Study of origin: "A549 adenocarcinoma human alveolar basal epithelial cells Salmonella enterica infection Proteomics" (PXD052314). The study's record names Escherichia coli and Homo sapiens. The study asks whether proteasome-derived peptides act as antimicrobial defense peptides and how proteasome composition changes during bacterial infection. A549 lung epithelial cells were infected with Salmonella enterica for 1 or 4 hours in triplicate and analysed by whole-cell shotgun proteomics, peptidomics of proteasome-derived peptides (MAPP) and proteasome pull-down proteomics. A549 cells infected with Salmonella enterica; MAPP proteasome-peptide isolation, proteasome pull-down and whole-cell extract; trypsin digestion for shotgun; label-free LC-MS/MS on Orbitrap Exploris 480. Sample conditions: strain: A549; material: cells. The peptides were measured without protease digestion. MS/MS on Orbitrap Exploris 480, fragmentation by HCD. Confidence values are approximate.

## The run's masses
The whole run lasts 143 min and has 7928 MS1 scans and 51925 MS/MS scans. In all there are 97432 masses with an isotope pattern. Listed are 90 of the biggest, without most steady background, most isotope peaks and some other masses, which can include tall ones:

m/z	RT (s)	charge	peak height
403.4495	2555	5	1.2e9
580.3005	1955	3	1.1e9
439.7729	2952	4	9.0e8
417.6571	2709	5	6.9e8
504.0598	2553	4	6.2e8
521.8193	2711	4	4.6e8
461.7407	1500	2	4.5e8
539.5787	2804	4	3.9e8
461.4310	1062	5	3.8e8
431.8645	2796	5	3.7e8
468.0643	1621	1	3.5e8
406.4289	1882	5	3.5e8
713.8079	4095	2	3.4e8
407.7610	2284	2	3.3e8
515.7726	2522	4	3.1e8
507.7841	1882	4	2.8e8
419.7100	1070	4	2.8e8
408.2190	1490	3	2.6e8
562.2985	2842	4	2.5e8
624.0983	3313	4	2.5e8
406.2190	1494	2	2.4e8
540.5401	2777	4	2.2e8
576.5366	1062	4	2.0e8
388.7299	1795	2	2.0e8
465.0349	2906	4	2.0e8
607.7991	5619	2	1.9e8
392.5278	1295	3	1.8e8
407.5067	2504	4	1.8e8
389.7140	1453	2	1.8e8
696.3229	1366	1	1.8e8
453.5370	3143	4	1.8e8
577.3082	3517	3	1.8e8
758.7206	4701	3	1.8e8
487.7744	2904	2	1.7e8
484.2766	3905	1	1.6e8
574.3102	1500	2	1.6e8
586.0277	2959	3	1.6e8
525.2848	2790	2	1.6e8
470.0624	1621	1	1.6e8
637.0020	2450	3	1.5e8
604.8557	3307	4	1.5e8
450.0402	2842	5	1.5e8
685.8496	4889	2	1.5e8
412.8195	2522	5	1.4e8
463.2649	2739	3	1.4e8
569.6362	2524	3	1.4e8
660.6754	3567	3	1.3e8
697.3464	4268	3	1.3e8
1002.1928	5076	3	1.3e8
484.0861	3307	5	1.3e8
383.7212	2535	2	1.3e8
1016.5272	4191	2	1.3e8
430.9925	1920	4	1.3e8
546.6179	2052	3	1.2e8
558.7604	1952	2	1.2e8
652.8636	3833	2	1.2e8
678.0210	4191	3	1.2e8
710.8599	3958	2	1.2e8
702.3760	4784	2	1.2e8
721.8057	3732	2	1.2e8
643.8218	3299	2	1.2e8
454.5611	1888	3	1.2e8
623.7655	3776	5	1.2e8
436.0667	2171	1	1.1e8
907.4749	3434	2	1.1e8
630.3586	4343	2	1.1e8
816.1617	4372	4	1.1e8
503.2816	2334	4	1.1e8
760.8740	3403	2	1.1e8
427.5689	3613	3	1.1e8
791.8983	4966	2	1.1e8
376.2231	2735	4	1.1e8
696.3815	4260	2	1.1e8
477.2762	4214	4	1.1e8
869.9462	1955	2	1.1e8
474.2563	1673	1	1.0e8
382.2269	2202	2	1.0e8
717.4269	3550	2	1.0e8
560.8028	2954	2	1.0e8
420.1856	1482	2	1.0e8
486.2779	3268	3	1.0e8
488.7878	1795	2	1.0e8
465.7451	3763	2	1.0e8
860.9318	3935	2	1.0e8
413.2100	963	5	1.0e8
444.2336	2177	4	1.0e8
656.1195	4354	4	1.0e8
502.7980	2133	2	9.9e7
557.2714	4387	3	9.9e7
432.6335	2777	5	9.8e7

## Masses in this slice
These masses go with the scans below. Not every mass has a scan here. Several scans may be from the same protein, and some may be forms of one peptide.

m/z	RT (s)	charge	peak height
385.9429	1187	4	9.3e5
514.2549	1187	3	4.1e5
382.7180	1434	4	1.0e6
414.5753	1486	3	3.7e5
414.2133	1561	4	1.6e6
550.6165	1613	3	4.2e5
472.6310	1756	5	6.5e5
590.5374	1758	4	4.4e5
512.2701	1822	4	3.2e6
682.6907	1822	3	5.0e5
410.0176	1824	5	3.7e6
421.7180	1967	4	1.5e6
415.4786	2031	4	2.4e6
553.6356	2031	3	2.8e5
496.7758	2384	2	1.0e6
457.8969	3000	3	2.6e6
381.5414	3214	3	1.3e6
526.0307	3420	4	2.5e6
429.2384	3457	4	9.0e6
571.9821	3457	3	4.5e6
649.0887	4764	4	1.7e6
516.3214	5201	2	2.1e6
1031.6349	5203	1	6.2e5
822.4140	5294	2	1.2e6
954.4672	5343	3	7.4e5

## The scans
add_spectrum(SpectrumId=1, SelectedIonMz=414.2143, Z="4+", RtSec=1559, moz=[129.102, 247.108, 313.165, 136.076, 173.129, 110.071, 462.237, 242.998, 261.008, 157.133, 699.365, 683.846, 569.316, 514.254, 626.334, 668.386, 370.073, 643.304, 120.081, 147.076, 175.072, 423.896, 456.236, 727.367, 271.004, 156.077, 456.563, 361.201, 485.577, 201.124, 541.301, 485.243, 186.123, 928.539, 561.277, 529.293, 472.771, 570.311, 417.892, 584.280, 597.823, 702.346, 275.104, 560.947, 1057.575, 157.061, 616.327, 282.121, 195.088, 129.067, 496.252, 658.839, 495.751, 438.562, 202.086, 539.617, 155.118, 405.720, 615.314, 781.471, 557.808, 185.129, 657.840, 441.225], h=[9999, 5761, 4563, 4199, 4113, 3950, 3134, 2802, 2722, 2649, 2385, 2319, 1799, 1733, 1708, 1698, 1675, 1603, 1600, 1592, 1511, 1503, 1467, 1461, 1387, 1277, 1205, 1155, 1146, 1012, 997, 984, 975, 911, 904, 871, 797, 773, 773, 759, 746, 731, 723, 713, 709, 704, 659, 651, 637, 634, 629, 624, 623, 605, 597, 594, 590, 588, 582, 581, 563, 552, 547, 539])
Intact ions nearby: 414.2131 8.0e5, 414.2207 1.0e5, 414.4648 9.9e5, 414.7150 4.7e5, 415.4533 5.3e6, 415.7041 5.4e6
ID: ISSDGHEFIVKREH
ID confidence: firm
Source protein: Elongin-C (ELOC, Q15369)
What each peak is: 110.071 [immonium H], 120.081 [immonium F], 156.077 [y1+], 173.129 [a2+], 201.124 [b2+], 417.892 [y10+++], 441.225 [y3+], 456.236 [y11+++], 485.243 [y12+++], 485.577 [y12+++ isotope], 514.254 [y13+++], 529.293 [y8++], 569.316 [y4+], 597.823 [y9++], 626.334 [y10++], 668.386 [y5+], 683.846 [y11++], 727.367 [y12++], 781.471 [y6+], 928.539 [y7+], 1057.575 [y8+]

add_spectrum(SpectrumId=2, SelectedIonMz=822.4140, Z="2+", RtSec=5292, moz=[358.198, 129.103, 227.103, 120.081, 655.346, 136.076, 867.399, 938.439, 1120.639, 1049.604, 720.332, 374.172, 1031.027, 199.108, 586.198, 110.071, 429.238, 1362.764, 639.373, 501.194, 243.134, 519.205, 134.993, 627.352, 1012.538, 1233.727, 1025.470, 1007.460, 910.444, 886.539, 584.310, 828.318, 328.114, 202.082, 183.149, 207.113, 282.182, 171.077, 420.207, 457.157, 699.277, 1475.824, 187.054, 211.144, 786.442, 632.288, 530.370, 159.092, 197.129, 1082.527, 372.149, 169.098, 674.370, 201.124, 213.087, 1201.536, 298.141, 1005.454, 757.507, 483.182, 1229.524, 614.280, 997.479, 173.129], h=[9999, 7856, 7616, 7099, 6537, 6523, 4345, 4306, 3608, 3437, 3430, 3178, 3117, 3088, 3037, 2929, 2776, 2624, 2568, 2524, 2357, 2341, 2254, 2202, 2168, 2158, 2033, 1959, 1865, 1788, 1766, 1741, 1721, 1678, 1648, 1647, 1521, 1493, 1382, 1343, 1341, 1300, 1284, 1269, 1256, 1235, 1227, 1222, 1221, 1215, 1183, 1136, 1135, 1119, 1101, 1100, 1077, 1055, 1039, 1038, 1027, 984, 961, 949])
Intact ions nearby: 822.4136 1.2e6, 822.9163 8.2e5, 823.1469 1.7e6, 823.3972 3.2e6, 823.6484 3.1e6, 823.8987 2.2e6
ID: NSSTEIPEFPIAPEI
ID confidence: firm
Source protein: Elongin-C (ELOC, Q15369)
What each peak is: 120.081 [immonium F], 202.082 [b2+], 243.134 [y2-H2O+], 282.182 [int PIA], 298.141 [int APE], 358.198 [y3+], 372.149 [b4-H2O+], 374.172 [int PEF], 429.238 [y4+], 501.194 [b5-H2O+], 519.205 [b5+], 584.310 [int PEFPI], 614.280 [b6-H2O+], 632.288 [b6+], 639.373 [y6+], 655.346 [int PEFPIA], 786.442 [y7+], 1005.454 [b9+], 1012.538 [y9+]

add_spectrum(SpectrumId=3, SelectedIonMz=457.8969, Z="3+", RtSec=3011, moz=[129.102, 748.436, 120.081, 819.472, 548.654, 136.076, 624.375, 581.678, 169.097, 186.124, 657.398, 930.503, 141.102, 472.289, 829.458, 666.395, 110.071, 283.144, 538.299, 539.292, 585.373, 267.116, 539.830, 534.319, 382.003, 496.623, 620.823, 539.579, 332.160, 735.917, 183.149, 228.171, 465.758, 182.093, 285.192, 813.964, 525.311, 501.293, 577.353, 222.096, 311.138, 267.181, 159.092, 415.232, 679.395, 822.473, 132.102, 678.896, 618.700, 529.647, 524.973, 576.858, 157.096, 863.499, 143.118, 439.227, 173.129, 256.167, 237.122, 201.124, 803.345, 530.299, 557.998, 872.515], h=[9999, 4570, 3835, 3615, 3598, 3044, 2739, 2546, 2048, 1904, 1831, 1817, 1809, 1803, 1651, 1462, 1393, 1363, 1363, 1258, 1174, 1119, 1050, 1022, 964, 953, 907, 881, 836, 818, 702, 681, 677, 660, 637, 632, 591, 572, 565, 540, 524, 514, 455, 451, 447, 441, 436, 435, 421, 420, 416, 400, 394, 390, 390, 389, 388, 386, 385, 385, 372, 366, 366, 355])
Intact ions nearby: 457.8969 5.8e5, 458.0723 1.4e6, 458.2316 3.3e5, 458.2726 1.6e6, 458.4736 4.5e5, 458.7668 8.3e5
ID: MYFTYKVRYT
ID confidence: firm
Source protein: Elongin-C (ELOC, Q15369)
What each peak is: 120.081 [immonium F], 136.076 [immonium Y], 267.116 [a2+], 415.232 [y6++], 439.227 [y3+], 465.758 [y7++], 538.299 [y4+], 539.292 [y8++], 620.823 [y9++], 666.395 [y5+], 829.458 [y6+], 930.503 [y7+]
Further peaks fit a co-eluting peptide: PAYLPRSL/2 at m/z 458.77, with 132.102 [y1+], 169.097 [b2+], 332.160 [b3+], 472.289 [y4+], 585.373 [y5+], 748.436 [y6+], 819.472 [y7+]

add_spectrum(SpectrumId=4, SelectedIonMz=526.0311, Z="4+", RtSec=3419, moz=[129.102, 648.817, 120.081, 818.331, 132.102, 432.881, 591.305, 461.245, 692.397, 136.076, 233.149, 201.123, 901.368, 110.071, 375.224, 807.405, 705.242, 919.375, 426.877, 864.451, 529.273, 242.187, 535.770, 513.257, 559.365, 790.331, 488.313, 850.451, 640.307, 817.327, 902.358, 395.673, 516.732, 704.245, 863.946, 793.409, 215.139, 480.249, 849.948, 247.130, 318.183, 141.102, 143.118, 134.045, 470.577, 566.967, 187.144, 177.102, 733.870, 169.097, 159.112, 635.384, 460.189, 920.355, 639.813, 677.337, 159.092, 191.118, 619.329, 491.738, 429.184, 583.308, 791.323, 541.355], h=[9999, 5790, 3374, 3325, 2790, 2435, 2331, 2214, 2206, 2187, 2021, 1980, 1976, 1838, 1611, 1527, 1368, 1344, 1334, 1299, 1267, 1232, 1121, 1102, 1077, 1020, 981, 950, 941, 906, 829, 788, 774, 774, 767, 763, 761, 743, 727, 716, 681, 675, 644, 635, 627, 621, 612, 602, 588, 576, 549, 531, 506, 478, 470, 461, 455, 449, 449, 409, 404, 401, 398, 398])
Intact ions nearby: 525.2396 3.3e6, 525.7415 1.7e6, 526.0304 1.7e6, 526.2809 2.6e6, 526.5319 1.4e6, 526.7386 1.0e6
ID: RQCFRQYAKDIGFIKLD
ID confidence: firm
Source protein: Small ribosomal subunit protein uS14 (RPS29, P62273)
What each peak is: 120.081 [immonium F], 134.045 [y1+], 136.076 [immonium Y], 247.130 [y2+], 318.183 [int IGF], 375.224 [y3+], 432.881 [b10+++], 470.577 [b11+++], 488.313 [y4+], 491.738 [b7++], 591.305 [b9++], 635.384 [y5+], 639.813 [b10-H2O++], 640.307 [b10-NH3++], 648.817 [b10++], 692.397 [y6+], 733.870 [b12++], 807.405 [b13++], 863.946 [b14++], 864.451 [b14++ isotope]

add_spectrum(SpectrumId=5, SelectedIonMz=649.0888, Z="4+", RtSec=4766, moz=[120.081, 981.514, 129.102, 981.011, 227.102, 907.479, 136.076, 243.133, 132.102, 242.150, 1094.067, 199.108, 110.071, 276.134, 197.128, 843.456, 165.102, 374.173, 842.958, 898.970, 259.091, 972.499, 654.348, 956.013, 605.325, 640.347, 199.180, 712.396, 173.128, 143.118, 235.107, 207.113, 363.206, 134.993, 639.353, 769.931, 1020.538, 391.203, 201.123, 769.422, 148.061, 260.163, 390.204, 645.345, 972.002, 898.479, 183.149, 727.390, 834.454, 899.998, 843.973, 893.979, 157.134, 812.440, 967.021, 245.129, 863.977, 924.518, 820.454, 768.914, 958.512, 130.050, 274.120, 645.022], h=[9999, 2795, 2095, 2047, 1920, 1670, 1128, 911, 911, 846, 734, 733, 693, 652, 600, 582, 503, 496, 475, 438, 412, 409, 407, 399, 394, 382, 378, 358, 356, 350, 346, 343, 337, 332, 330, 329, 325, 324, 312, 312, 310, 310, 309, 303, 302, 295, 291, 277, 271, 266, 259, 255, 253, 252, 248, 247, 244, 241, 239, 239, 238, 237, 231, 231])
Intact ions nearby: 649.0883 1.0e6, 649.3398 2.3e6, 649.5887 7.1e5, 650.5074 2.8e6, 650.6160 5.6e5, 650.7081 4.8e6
ID: FSGVYKKLTGKDVNFEFPEFQL
ID confidence: firm
Source protein: Small ribosomal subunit protein eS7 (RPS7, P62081)
What each peak is: 120.081 [immonium F], 132.102 [y1+], 136.076 [immonium Y], 199.108 [int PE-CO], 207.113 [a2+], 227.102 [int PE], 235.107 [b2+], 242.150 [y2-H2O+], 243.133 [y2-NH3+], 245.129 [int FP], 260.163 [y2+], 274.120 [b3-H2O+], 276.134 [int FQ], 363.206 [a4+], 374.173 [int EFP], 390.204 [y3-NH3+], 391.203 [b4+], 605.325 [b16+++], 654.348 [b17+++], 712.396 [b13++], 769.422 [b14++], 834.454 [b15-NH3++], 842.958 [b15++], 843.456 [b15++ isotope], 898.479 [b16-H2O++], 898.970 [b16-NH3++], 907.479 [b16++], 972.002 [b17-H2O++], 972.499 [b17-NH3++], 981.011 [b17++], 981.514 [b17++ isotope], 1020.538 [y17++], 1094.067 [b19++]

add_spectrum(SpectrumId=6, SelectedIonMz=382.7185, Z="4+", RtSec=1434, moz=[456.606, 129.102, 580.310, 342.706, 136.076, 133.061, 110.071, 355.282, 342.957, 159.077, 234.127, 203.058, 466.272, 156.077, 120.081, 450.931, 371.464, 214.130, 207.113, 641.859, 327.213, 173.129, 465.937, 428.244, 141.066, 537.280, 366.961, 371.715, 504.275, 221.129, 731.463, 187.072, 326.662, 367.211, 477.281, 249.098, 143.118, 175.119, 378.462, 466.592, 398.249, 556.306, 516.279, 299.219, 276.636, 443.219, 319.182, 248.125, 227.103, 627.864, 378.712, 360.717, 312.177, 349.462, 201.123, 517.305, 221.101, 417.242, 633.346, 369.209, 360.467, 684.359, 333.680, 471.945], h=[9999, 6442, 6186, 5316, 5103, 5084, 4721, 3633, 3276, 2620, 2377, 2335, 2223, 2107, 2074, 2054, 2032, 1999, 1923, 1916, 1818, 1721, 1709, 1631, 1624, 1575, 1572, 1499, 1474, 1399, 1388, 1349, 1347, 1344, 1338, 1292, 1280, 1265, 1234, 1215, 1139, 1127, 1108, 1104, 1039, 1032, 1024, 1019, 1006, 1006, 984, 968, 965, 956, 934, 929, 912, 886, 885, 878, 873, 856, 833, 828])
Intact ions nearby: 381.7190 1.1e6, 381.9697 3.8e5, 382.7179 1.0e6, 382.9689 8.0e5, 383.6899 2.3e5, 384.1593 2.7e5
ID: SNRHGLIRKYGLN
ID confidence: good
Source protein: Small ribosomal subunit protein uS14 (RPS29, P62273)
What each peak is: 110.071 [immonium H], 133.061 [y1+], 136.076 [immonium Y], 248.125 [b4++], 276.636 [b5++], 378.462 [precursor-NH3++++], 378.712 [precursor-NH3++++ isotope], 428.244 [b11+++], 465.937 [b12+++], 466.272 [b12+++ isotope], 633.346 [b11-NH3++], 641.859 [b11++]

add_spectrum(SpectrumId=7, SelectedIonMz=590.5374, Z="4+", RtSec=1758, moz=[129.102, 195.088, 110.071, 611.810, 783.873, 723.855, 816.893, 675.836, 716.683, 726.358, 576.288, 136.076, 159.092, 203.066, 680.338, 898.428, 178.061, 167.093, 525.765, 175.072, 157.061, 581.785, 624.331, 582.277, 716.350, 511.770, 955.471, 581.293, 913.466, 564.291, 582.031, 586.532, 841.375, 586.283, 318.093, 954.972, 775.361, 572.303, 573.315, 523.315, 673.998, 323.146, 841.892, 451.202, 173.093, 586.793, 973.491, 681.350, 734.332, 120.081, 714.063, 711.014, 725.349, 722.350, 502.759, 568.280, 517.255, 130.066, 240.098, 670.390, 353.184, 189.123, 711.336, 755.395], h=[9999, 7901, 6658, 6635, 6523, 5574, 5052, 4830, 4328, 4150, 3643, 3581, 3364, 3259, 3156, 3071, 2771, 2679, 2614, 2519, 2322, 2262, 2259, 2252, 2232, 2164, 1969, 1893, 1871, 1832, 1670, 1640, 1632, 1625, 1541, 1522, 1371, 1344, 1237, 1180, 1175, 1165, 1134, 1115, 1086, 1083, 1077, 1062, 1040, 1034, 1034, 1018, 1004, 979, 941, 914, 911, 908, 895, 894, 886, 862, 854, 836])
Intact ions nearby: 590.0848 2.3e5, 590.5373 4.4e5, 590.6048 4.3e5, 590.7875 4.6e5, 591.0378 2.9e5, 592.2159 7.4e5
ID: GHQQLYWSHPRKFGQGSRSC
ID confidence: good
Source protein: Small ribosomal subunit protein uS14 (RPS29, P62273)
What each peak is: 110.071 [immonium H], 120.081 [immonium F], 136.076 [immonium Y], 159.092 [immonium W], 167.093 [a2+], 195.088 [b2+], 323.146 [b3+], 451.202 [b4+], 564.291 [b5+], 586.283 [precursor-NH3++++], 586.532 [precursor-NH3++++ isotope], 611.810 [y11++], 680.338 [y12++], 722.350 [y18+++], 723.855 [y13++], 816.893 [y14++], 898.428 [y15++], 954.972 [y16++], 955.471 [y16++ isotope]

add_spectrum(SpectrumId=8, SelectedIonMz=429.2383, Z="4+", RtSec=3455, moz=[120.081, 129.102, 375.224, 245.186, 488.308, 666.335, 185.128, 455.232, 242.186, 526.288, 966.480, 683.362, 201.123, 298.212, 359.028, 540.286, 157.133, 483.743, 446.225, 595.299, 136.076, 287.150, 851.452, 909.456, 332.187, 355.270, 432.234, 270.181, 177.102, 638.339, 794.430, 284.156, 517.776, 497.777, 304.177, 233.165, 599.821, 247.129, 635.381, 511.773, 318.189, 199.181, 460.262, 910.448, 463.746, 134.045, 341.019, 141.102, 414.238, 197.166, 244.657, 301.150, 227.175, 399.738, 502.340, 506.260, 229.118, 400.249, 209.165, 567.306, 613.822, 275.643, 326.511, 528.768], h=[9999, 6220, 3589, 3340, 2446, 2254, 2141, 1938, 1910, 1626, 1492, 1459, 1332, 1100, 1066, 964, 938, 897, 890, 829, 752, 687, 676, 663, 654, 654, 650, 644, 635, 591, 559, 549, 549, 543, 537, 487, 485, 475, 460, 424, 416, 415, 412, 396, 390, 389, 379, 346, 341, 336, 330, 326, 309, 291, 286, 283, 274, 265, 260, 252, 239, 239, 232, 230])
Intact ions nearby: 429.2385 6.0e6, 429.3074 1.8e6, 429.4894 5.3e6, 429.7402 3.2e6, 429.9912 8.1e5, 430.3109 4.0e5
Against scan 4, this peptide measures about 387.17 Da lighter. Recurring here: scan 4's y1+, y2+, y3+, y4+ and y5+. Shifted by that mass, divided by the ion's charge: that scan's b10++ to 455.232 (b7++ here), b12++ to 540.286 (b9++ here), b13++ to 613.822 (b10++ here).
ID: FRQYAKDIGFIKLD
ID confidence: firm
Source protein: Small ribosomal subunit protein uS14 (RPS29, P62273)
What each peak is: 120.081 [immonium F], 134.045 [y1+], 136.076 [immonium Y], 229.118 [y2-H2O+], 242.186 [int IK], 244.657 [y4++], 247.129 [y2+], 287.150 [b2-NH3+], 304.177 [b2+], 318.189 [y5++], 355.270 [int IKL], 375.224 [y3+], 432.234 [b3+], 446.225 [b7-H2O++], 455.232 [b7++], 488.308 [y4+], 502.340 [int FIKL], 511.773 [b8++], 540.286 [b9++], 567.306 [a4+], 595.299 [b4+], 613.822 [b10++], 635.381 [y5+], 638.339 [a5+], 666.335 [b5+], 794.430 [b6+], 909.456 [b7+]

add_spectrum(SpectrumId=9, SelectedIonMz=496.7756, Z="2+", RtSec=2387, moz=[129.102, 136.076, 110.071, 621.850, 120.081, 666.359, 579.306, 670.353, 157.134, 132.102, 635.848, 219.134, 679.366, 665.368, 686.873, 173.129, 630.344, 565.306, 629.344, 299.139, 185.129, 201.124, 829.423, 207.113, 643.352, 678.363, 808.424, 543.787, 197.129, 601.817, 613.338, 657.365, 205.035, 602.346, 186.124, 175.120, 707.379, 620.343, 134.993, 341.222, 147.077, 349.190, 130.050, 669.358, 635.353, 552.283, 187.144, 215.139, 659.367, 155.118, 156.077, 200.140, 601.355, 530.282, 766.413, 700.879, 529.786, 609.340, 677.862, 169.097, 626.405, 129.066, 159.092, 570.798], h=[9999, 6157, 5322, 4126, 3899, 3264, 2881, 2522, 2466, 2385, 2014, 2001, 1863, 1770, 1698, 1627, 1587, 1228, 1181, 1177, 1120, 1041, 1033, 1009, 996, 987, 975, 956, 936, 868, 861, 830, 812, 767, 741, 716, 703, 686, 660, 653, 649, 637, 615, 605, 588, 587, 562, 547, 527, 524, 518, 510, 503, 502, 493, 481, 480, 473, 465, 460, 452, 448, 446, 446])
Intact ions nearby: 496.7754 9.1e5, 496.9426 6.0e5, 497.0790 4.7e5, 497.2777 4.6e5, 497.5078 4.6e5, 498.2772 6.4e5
ID: ALTSGTIKAM
ID confidence: good
Source protein: Elongin-C (ELOC, Q15369)
What each peak is: 157.134 [a2+], 185.129 [b2+], 349.190 [y3+], 620.343 [y6+], 707.379 [y7+], 808.424 [y8+]

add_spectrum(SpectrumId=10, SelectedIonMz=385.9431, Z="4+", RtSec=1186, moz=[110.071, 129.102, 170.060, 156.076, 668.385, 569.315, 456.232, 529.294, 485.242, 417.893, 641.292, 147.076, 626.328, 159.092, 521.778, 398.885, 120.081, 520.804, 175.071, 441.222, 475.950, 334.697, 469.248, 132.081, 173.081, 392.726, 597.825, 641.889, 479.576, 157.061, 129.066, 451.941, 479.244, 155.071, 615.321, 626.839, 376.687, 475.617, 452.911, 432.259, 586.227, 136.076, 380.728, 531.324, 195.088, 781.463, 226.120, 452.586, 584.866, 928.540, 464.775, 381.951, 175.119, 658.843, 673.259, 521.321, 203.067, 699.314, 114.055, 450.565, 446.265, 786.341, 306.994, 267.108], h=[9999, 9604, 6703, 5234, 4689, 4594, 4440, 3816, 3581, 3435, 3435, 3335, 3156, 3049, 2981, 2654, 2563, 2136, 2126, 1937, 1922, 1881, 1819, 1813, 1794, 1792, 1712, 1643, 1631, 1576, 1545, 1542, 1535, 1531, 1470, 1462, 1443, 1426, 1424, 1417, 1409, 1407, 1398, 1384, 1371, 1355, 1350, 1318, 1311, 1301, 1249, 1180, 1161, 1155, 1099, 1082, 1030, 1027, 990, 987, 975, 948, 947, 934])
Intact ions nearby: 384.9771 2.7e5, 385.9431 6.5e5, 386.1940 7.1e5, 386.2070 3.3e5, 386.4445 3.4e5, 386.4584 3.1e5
Relative to scan 1, this peptide measures about 113.08 Da lighter. Shared peaks include scan 1's y6+, y7+, y8++, y9++, y10++, y10+++, y11+++ and y12+++.
ID: SSDGHEFIVKREH
ID confidence: firm
Source protein: Elongin-C (ELOC, Q15369)
What each peak is: 110.071 [immonium H], 120.081 [immonium F], 147.076 [a2+], 156.076 [y1+], 157.061 [b2-H2O+], 175.071 [b2+], 195.088 [int GH], 203.067 [int SD], 267.108 [y2-H2O+], 334.697 [y5++], 398.885 [y9+++], 417.893 [y10+++], 441.222 [y3+], 456.232 [y11+++], 464.775 [y7++], 485.242 [y12+++], 529.294 [y8++], 569.315 [y4+], 597.825 [y9++], 626.328 [y10++], 668.385 [y5+], 781.463 [y6+], 928.540 [y7+]

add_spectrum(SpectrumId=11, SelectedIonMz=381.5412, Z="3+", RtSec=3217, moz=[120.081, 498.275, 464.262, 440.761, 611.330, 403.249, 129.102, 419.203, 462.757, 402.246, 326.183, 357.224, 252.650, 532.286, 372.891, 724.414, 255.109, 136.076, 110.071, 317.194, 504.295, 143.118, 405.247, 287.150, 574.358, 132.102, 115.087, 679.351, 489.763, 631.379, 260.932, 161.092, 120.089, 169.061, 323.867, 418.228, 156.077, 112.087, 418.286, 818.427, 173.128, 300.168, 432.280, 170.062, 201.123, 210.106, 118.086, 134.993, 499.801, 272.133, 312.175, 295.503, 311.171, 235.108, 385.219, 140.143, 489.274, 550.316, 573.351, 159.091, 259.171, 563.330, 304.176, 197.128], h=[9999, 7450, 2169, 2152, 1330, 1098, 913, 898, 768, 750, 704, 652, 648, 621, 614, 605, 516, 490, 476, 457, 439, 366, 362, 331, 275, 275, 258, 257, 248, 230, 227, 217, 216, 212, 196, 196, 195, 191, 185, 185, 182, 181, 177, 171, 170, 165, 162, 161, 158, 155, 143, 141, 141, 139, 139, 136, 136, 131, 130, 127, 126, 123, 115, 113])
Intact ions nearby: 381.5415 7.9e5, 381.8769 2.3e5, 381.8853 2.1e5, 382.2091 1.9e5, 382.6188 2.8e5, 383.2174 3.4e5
ID: FDRIFFRAA
ID confidence: firm
Source protein: Tyrosyl-DNA phosphodiesterase 2 (TDP2, O95551)
What each peak is: 112.087 [immonium R-NH3], 120.081 [immonium F], 161.092 [y2+], 210.106 [b3++], 235.108 [a2+], 272.133 [int DR], 300.168 [y3-NH3+], 304.176 [int FR], 317.194 [y3+], 385.219 [int DRI], 419.203 [b3+], 440.761 [y7++], 464.262 [y4+], 489.274 [y8-H2O++], 489.763 [y8-NH3++], 498.275 [y8++], 504.295 [a4+], 532.286 [b4+], 611.330 [y5+], 679.351 [b5+], 724.414 [y6+]

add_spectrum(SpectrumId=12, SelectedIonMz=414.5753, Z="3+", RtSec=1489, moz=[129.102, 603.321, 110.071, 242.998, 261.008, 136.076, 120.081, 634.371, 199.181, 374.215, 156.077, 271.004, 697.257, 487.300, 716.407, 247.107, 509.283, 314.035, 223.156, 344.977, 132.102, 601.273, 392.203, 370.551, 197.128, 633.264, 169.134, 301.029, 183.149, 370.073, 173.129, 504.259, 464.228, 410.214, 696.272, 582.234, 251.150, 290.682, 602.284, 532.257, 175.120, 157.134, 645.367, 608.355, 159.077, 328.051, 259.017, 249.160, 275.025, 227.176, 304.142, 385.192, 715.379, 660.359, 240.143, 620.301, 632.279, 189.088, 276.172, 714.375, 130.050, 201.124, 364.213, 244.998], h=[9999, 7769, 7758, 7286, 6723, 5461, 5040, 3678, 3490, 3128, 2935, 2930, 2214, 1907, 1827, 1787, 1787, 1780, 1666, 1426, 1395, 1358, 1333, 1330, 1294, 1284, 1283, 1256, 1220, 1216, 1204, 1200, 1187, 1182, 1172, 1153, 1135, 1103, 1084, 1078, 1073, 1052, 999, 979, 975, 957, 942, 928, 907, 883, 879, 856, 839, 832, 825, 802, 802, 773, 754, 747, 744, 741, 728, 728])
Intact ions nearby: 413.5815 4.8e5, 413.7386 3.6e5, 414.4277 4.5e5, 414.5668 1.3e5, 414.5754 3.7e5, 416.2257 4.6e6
ID: SGKHVVFIAQR
ID confidence: firm
Source protein: Small ribosomal subunit protein eS7 (RPS7, P62081)
What each peak is: 110.071 [immonium H], 120.081 [immonium F], 175.120 [y1+], 374.215 [y3+], 392.203 [b4-H2O+], 410.214 [b4+], 487.300 [y4+], 509.283 [b5+], 608.355 [b6+], 634.371 [y5+], 716.407 [y6-NH3+]

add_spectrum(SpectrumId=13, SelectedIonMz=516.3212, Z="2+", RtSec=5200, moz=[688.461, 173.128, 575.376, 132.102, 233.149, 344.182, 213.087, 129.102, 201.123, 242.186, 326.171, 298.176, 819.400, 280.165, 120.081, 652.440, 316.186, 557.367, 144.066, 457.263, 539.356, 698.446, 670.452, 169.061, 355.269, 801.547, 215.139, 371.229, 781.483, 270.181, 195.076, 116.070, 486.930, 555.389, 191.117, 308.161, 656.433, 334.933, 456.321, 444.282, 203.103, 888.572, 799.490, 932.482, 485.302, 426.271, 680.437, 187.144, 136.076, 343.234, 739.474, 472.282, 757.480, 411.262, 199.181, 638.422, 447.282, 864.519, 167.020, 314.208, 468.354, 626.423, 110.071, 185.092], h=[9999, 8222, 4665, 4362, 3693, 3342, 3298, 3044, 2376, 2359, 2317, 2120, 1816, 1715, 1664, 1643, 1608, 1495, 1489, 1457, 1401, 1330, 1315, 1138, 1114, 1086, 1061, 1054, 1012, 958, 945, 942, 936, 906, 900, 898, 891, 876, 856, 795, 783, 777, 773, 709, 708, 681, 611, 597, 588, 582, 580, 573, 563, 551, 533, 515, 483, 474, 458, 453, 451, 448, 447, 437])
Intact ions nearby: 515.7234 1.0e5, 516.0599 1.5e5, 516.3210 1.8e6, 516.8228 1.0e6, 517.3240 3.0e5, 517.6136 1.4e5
ID: (ac)-TSIIKLTTL
ID confidence: firm
Source protein: Cleavage and polyadenylation specificity factor subunit 2 (CPSF2, Q9P2I0)
What each peak is: 116.070 [a1+], 132.102 [y1+], 144.066 [b1+], 173.128 [int SI-CO], 201.123 [int SI], 203.103 [a2+], 213.087 [b2-H2O+], 215.139 [y2-H2O+], 233.149 [y2+], 242.186 [int IK], 314.208 [int SII], 316.186 [a3+], 326.171 [b3-H2O+], 343.234 [int KLT], 344.182 [b3+], 355.269 [int IIK], 444.282 [int KLTT], 447.282 [y4+], 456.321 [int IKLT], 457.263 [b4+], 468.354 [int IIKL], 557.367 [y5-H2O+], 575.376 [y5+], 670.452 [y6-H2O+], 680.437 [b6-H2O+], 688.461 [y6+], 698.446 [b6+], 781.483 [b7-H2O+], 799.490 [b7+], 801.547 [y7+], 888.572 [y8+]

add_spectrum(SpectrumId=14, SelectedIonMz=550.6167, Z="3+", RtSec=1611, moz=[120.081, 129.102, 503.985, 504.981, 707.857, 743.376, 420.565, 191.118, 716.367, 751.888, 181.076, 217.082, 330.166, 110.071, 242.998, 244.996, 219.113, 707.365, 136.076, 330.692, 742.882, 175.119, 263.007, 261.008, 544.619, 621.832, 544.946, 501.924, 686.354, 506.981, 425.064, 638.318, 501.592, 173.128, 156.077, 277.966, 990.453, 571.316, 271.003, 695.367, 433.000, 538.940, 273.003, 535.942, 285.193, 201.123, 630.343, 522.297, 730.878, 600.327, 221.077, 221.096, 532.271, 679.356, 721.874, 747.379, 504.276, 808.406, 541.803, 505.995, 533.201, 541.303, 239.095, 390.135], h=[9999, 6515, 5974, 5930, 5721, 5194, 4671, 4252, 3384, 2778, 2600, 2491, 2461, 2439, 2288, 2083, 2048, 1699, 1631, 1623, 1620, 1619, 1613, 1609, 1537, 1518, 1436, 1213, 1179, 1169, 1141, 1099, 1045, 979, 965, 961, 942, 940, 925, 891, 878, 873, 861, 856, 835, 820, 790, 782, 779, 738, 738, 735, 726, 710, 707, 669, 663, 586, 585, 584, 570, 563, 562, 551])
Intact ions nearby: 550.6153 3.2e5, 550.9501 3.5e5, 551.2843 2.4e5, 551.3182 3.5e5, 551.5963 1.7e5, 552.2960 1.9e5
ID: FAGDTNLRDREVTR
ID confidence: firm
Source protein: Tyrosyl-DNA phosphodiesterase 2 (TDP2, O95551)
What each peak is: 120.081 [immonium F], 173.128 [int VT-CO], 175.119 [y1+], 191.118 [a2+], 201.123 [int VT], 217.082 [int DT], 219.113 [b2+], 330.166 [int EVT], 330.692 [y5++], 501.592 [y13+++], 501.924 [y13+++ isotope], 504.276 [y4+], 544.619 [precursor-H2O+++], 544.946 [precursor-NH3+++], 621.832 [y10-NH3++], 630.343 [y10++], 707.365 [y12-H2O++], 707.857 [y12-NH3++], 716.367 [y12++], 742.882 [y13-H2O++], 743.376 [y13-NH3++], 751.888 [y13++], 990.453 [b9+]

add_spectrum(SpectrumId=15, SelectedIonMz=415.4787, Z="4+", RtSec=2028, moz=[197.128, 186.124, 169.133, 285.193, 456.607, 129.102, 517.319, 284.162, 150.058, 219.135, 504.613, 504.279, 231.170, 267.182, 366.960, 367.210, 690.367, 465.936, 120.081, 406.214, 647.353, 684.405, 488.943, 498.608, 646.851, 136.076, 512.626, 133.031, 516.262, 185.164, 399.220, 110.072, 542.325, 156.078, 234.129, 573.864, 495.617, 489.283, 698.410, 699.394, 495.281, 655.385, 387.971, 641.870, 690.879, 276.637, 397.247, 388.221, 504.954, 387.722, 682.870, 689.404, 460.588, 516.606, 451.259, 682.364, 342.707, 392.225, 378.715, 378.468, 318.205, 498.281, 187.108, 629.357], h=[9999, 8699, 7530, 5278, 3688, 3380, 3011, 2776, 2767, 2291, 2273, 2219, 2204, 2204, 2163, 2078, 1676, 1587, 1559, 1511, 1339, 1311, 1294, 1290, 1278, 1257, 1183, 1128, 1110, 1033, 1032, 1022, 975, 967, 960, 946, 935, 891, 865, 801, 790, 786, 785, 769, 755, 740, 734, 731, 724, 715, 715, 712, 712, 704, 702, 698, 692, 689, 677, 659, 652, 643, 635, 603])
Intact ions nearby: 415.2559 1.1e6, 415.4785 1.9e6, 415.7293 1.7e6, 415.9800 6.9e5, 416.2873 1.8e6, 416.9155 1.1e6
Against scan 6, the neutral mass is about 131.04 Da heavier. Recurring here: that scan's b5++, b11++ and b12+++.
ID: SNRHGLIRKYGLNM
ID confidence: good
Source protein: Small ribosomal subunit protein uS14 (RPS29, P62273)
What each peak is: 110.072 [immonium H], 136.076 [immonium Y], 150.058 [y1+], 276.637 [b5++], 465.936 [b12+++], 641.870 [b11++], 647.353 [b6-H2O+], 689.404 [b12-H2O++], 698.410 [b12++]

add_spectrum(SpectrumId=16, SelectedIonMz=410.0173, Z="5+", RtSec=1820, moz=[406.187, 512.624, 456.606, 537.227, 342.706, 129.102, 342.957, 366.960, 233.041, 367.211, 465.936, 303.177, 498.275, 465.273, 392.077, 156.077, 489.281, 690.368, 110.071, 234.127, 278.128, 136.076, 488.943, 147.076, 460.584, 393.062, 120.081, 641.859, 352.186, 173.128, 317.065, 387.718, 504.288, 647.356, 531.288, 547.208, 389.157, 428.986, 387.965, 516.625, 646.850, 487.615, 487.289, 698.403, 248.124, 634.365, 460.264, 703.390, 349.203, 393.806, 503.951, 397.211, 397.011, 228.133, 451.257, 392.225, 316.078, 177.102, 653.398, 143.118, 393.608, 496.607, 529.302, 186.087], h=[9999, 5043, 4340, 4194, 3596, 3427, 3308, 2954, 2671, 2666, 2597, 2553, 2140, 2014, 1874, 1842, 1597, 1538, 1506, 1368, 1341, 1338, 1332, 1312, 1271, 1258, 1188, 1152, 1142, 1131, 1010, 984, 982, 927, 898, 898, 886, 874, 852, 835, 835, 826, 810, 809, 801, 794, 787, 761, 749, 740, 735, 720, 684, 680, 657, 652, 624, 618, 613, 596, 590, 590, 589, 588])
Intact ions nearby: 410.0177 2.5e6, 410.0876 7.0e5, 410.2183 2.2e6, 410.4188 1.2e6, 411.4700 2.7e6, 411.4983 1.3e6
Compared with scan 15, this peptide measures about 387.16 Da heavier. Shared peaks include scan 15's b11++, b12++ and b12+++. Shifted by that mass: that scan's y1+ to 537.227 (y4+ here).
ID: SNRHGLIRKYGLNMCRQ
ID confidence: good
Source protein: Small ribosomal subunit protein uS14 (RPS29, P62273)
What each peak is: 110.071 [immonium H], 136.076 [immonium Y], 147.076 [y1+], 248.124 [b4++], 303.177 [y2+], 389.157 [y3-NH3+], 406.187 [y3+], 465.936 [b12+++], 503.951 [b13+++], 504.288 [b13+++ isotope], 537.227 [y4+], 641.859 [b11++], 698.403 [b12++]

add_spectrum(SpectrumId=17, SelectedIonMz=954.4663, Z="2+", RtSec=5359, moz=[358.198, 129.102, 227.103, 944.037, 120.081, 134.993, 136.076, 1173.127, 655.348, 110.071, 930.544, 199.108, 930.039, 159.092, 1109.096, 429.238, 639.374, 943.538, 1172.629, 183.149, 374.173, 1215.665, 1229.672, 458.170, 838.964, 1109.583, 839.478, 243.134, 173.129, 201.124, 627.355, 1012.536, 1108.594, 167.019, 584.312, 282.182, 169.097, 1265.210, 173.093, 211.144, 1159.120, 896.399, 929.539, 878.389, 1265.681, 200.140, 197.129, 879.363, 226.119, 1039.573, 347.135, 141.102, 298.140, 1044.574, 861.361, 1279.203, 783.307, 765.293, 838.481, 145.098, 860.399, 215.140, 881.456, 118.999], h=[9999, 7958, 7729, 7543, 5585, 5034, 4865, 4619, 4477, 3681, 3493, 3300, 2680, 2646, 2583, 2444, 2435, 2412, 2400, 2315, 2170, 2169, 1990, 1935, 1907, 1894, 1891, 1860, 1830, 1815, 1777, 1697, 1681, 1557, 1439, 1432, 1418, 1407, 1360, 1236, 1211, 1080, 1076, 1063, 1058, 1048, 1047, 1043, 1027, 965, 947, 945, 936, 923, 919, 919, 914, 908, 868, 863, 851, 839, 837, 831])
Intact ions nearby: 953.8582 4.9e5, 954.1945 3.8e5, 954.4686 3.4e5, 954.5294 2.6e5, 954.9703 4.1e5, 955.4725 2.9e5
Relative to scan 2, this peptide measures about 264.10 Da heavier. Shared peaks include that scan's y3+, y4+, y6+ and y9+. Shifted by that mass: that scan's b5+ to 783.307 (b7+ here), b6+ to 896.399 (b8+ here).
ID: YTNSSTEIPEFPIAPEI
ID confidence: good
Source protein: Elongin-C (ELOC, Q15369)
What each peak is: 120.081 [immonium F], 136.076 [immonium Y], 243.134 [y2-H2O+], 282.182 [int PIA], 298.140 [int APE], 358.198 [y3+], 374.173 [int PEF], 429.238 [y4+], 584.312 [int PEFPI], 639.374 [y6+], 655.348 [int PEFPIA], 783.307 [b7+], 878.389 [b8-H2O+], 879.363 [b8-NH3+], 896.399 [b8+], 1012.536 [y9+]

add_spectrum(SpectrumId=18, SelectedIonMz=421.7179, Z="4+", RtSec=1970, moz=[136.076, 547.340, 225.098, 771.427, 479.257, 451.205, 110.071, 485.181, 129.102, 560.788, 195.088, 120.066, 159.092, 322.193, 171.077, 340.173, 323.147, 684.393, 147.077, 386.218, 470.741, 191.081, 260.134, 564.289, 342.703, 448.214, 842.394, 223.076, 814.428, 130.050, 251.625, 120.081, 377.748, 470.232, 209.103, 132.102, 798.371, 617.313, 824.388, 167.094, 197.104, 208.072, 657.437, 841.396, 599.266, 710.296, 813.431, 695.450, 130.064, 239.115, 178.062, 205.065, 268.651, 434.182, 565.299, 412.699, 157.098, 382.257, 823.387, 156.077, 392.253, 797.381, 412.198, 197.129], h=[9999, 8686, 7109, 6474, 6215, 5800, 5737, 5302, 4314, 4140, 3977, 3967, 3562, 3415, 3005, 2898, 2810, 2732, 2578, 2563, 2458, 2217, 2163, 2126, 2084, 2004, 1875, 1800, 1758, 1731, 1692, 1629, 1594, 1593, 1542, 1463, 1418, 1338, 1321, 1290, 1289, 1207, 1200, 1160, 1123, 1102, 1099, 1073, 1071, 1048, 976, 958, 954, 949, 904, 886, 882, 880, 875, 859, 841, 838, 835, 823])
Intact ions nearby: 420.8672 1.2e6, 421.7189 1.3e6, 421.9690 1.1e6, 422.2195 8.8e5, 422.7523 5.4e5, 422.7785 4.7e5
Relative to scan 7, this peptide measures about 675.28 Da lighter. Recurring here: scan 7's b2+, b3+, b4+ and b5+. Shifted by that mass, divided by the ion's charge: scan 7's y12++ to 342.703 (y5++ here), y13++ to 386.218 (y6++ here), y14++ to 479.257 (y7++ here), y15++ to 560.788 (y8++ here).
ID: GHQQLYWSHPRKF
ID confidence: firm
Source protein: Small ribosomal subunit protein uS14 (RPS29, P62273)
What each peak is: 110.071 [immonium H], 120.081 [immonium F], 136.076 [immonium Y], 159.092 [immonium W], 167.094 [a2+], 195.088 [b2+], 197.104 [int SH-CO], 225.098 [int SH], 323.147 [b3+], 342.703 [y5++], 382.257 [int PRK], 386.218 [y6++], 412.198 [b10+++], 434.182 [b4-NH3+], 448.214 [b7-H2O++], 451.205 [b4+], 470.741 [y7-NH3++], 479.257 [y7++], 547.340 [y4+], 560.788 [y8++], 564.289 [b5+], 684.393 [y5+], 771.427 [y6+]

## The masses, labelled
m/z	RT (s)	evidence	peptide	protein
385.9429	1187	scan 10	SSDGHEFIVKREH	ELOC
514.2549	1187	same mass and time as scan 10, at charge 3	SSDGHEFIVKREH	ELOC
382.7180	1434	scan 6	SNRHGLIRKYGLN	RPS29
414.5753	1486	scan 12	SGKHVVFIAQR	RPS7
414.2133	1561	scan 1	ISSDGHEFIVKREH	ELOC
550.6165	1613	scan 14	FAGDTNLRDREVTR	TDP2
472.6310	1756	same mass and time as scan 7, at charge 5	GHQQLYWSHPRKFGQGSRSC	RPS29
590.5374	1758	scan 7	GHQQLYWSHPRKFGQGSRSC	RPS29
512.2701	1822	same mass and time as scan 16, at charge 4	SNRHGLIRKYGLNMCRQ	RPS29
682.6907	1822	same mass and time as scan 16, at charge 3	SNRHGLIRKYGLNMCRQ	RPS29
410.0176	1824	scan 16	SNRHGLIRKYGLNMCRQ	RPS29
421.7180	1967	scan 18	GHQQLYWSHPRKF	RPS29
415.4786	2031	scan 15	SNRHGLIRKYGLNM	RPS29
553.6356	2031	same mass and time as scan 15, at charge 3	SNRHGLIRKYGLNM	RPS29
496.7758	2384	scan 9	ALTSGTIKAM	ELOC
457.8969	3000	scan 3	MYFTYKVRYT	ELOC
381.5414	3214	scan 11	FDRIFFRAA	TDP2
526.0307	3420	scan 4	RQCFRQYAKDIGFIKLD	RPS29
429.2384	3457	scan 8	FRQYAKDIGFIKLD	RPS29
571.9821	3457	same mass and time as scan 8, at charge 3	FRQYAKDIGFIKLD	RPS29
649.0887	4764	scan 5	FSGVYKKLTGKDVNFEFPEFQL	RPS7
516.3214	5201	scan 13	(ac)-TSIIKLTTL	CPSF2
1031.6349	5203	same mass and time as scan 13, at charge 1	(ac)-TSIIKLTTL	CPSF2
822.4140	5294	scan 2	NSSTEIPEFPIAPEI	ELOC
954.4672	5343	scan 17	YTNSSTEIPEFPIAPEI	ELOC

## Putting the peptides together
- Scans 1, 2, 3, 9, 10 and 17: 6 peptides of Elongin-C (ELOC, Q15369). These scans cover residues 22-45 and 75-99 of its 112 residues.
- Scans 4, 6, 7, 8, 15, 16 and 18: 7 peptides of Small ribosomal subunit protein uS14 (RPS29, P62273). These scans cover residues 2-21 and 25-56 of its 56 residues.
- Scans 5 and 12: 2 peptides of Small ribosomal subunit protein eS7 (RPS7, P62081). These scans cover residues 88-98 and 173-194 of its 194 residues.
- Scans 11 and 14: 2 peptides of Tyrosyl-DNA phosphodiesterase 2 (TDP2, O95551). These scans cover residues 259-272 and 315-323 of its 362 residues.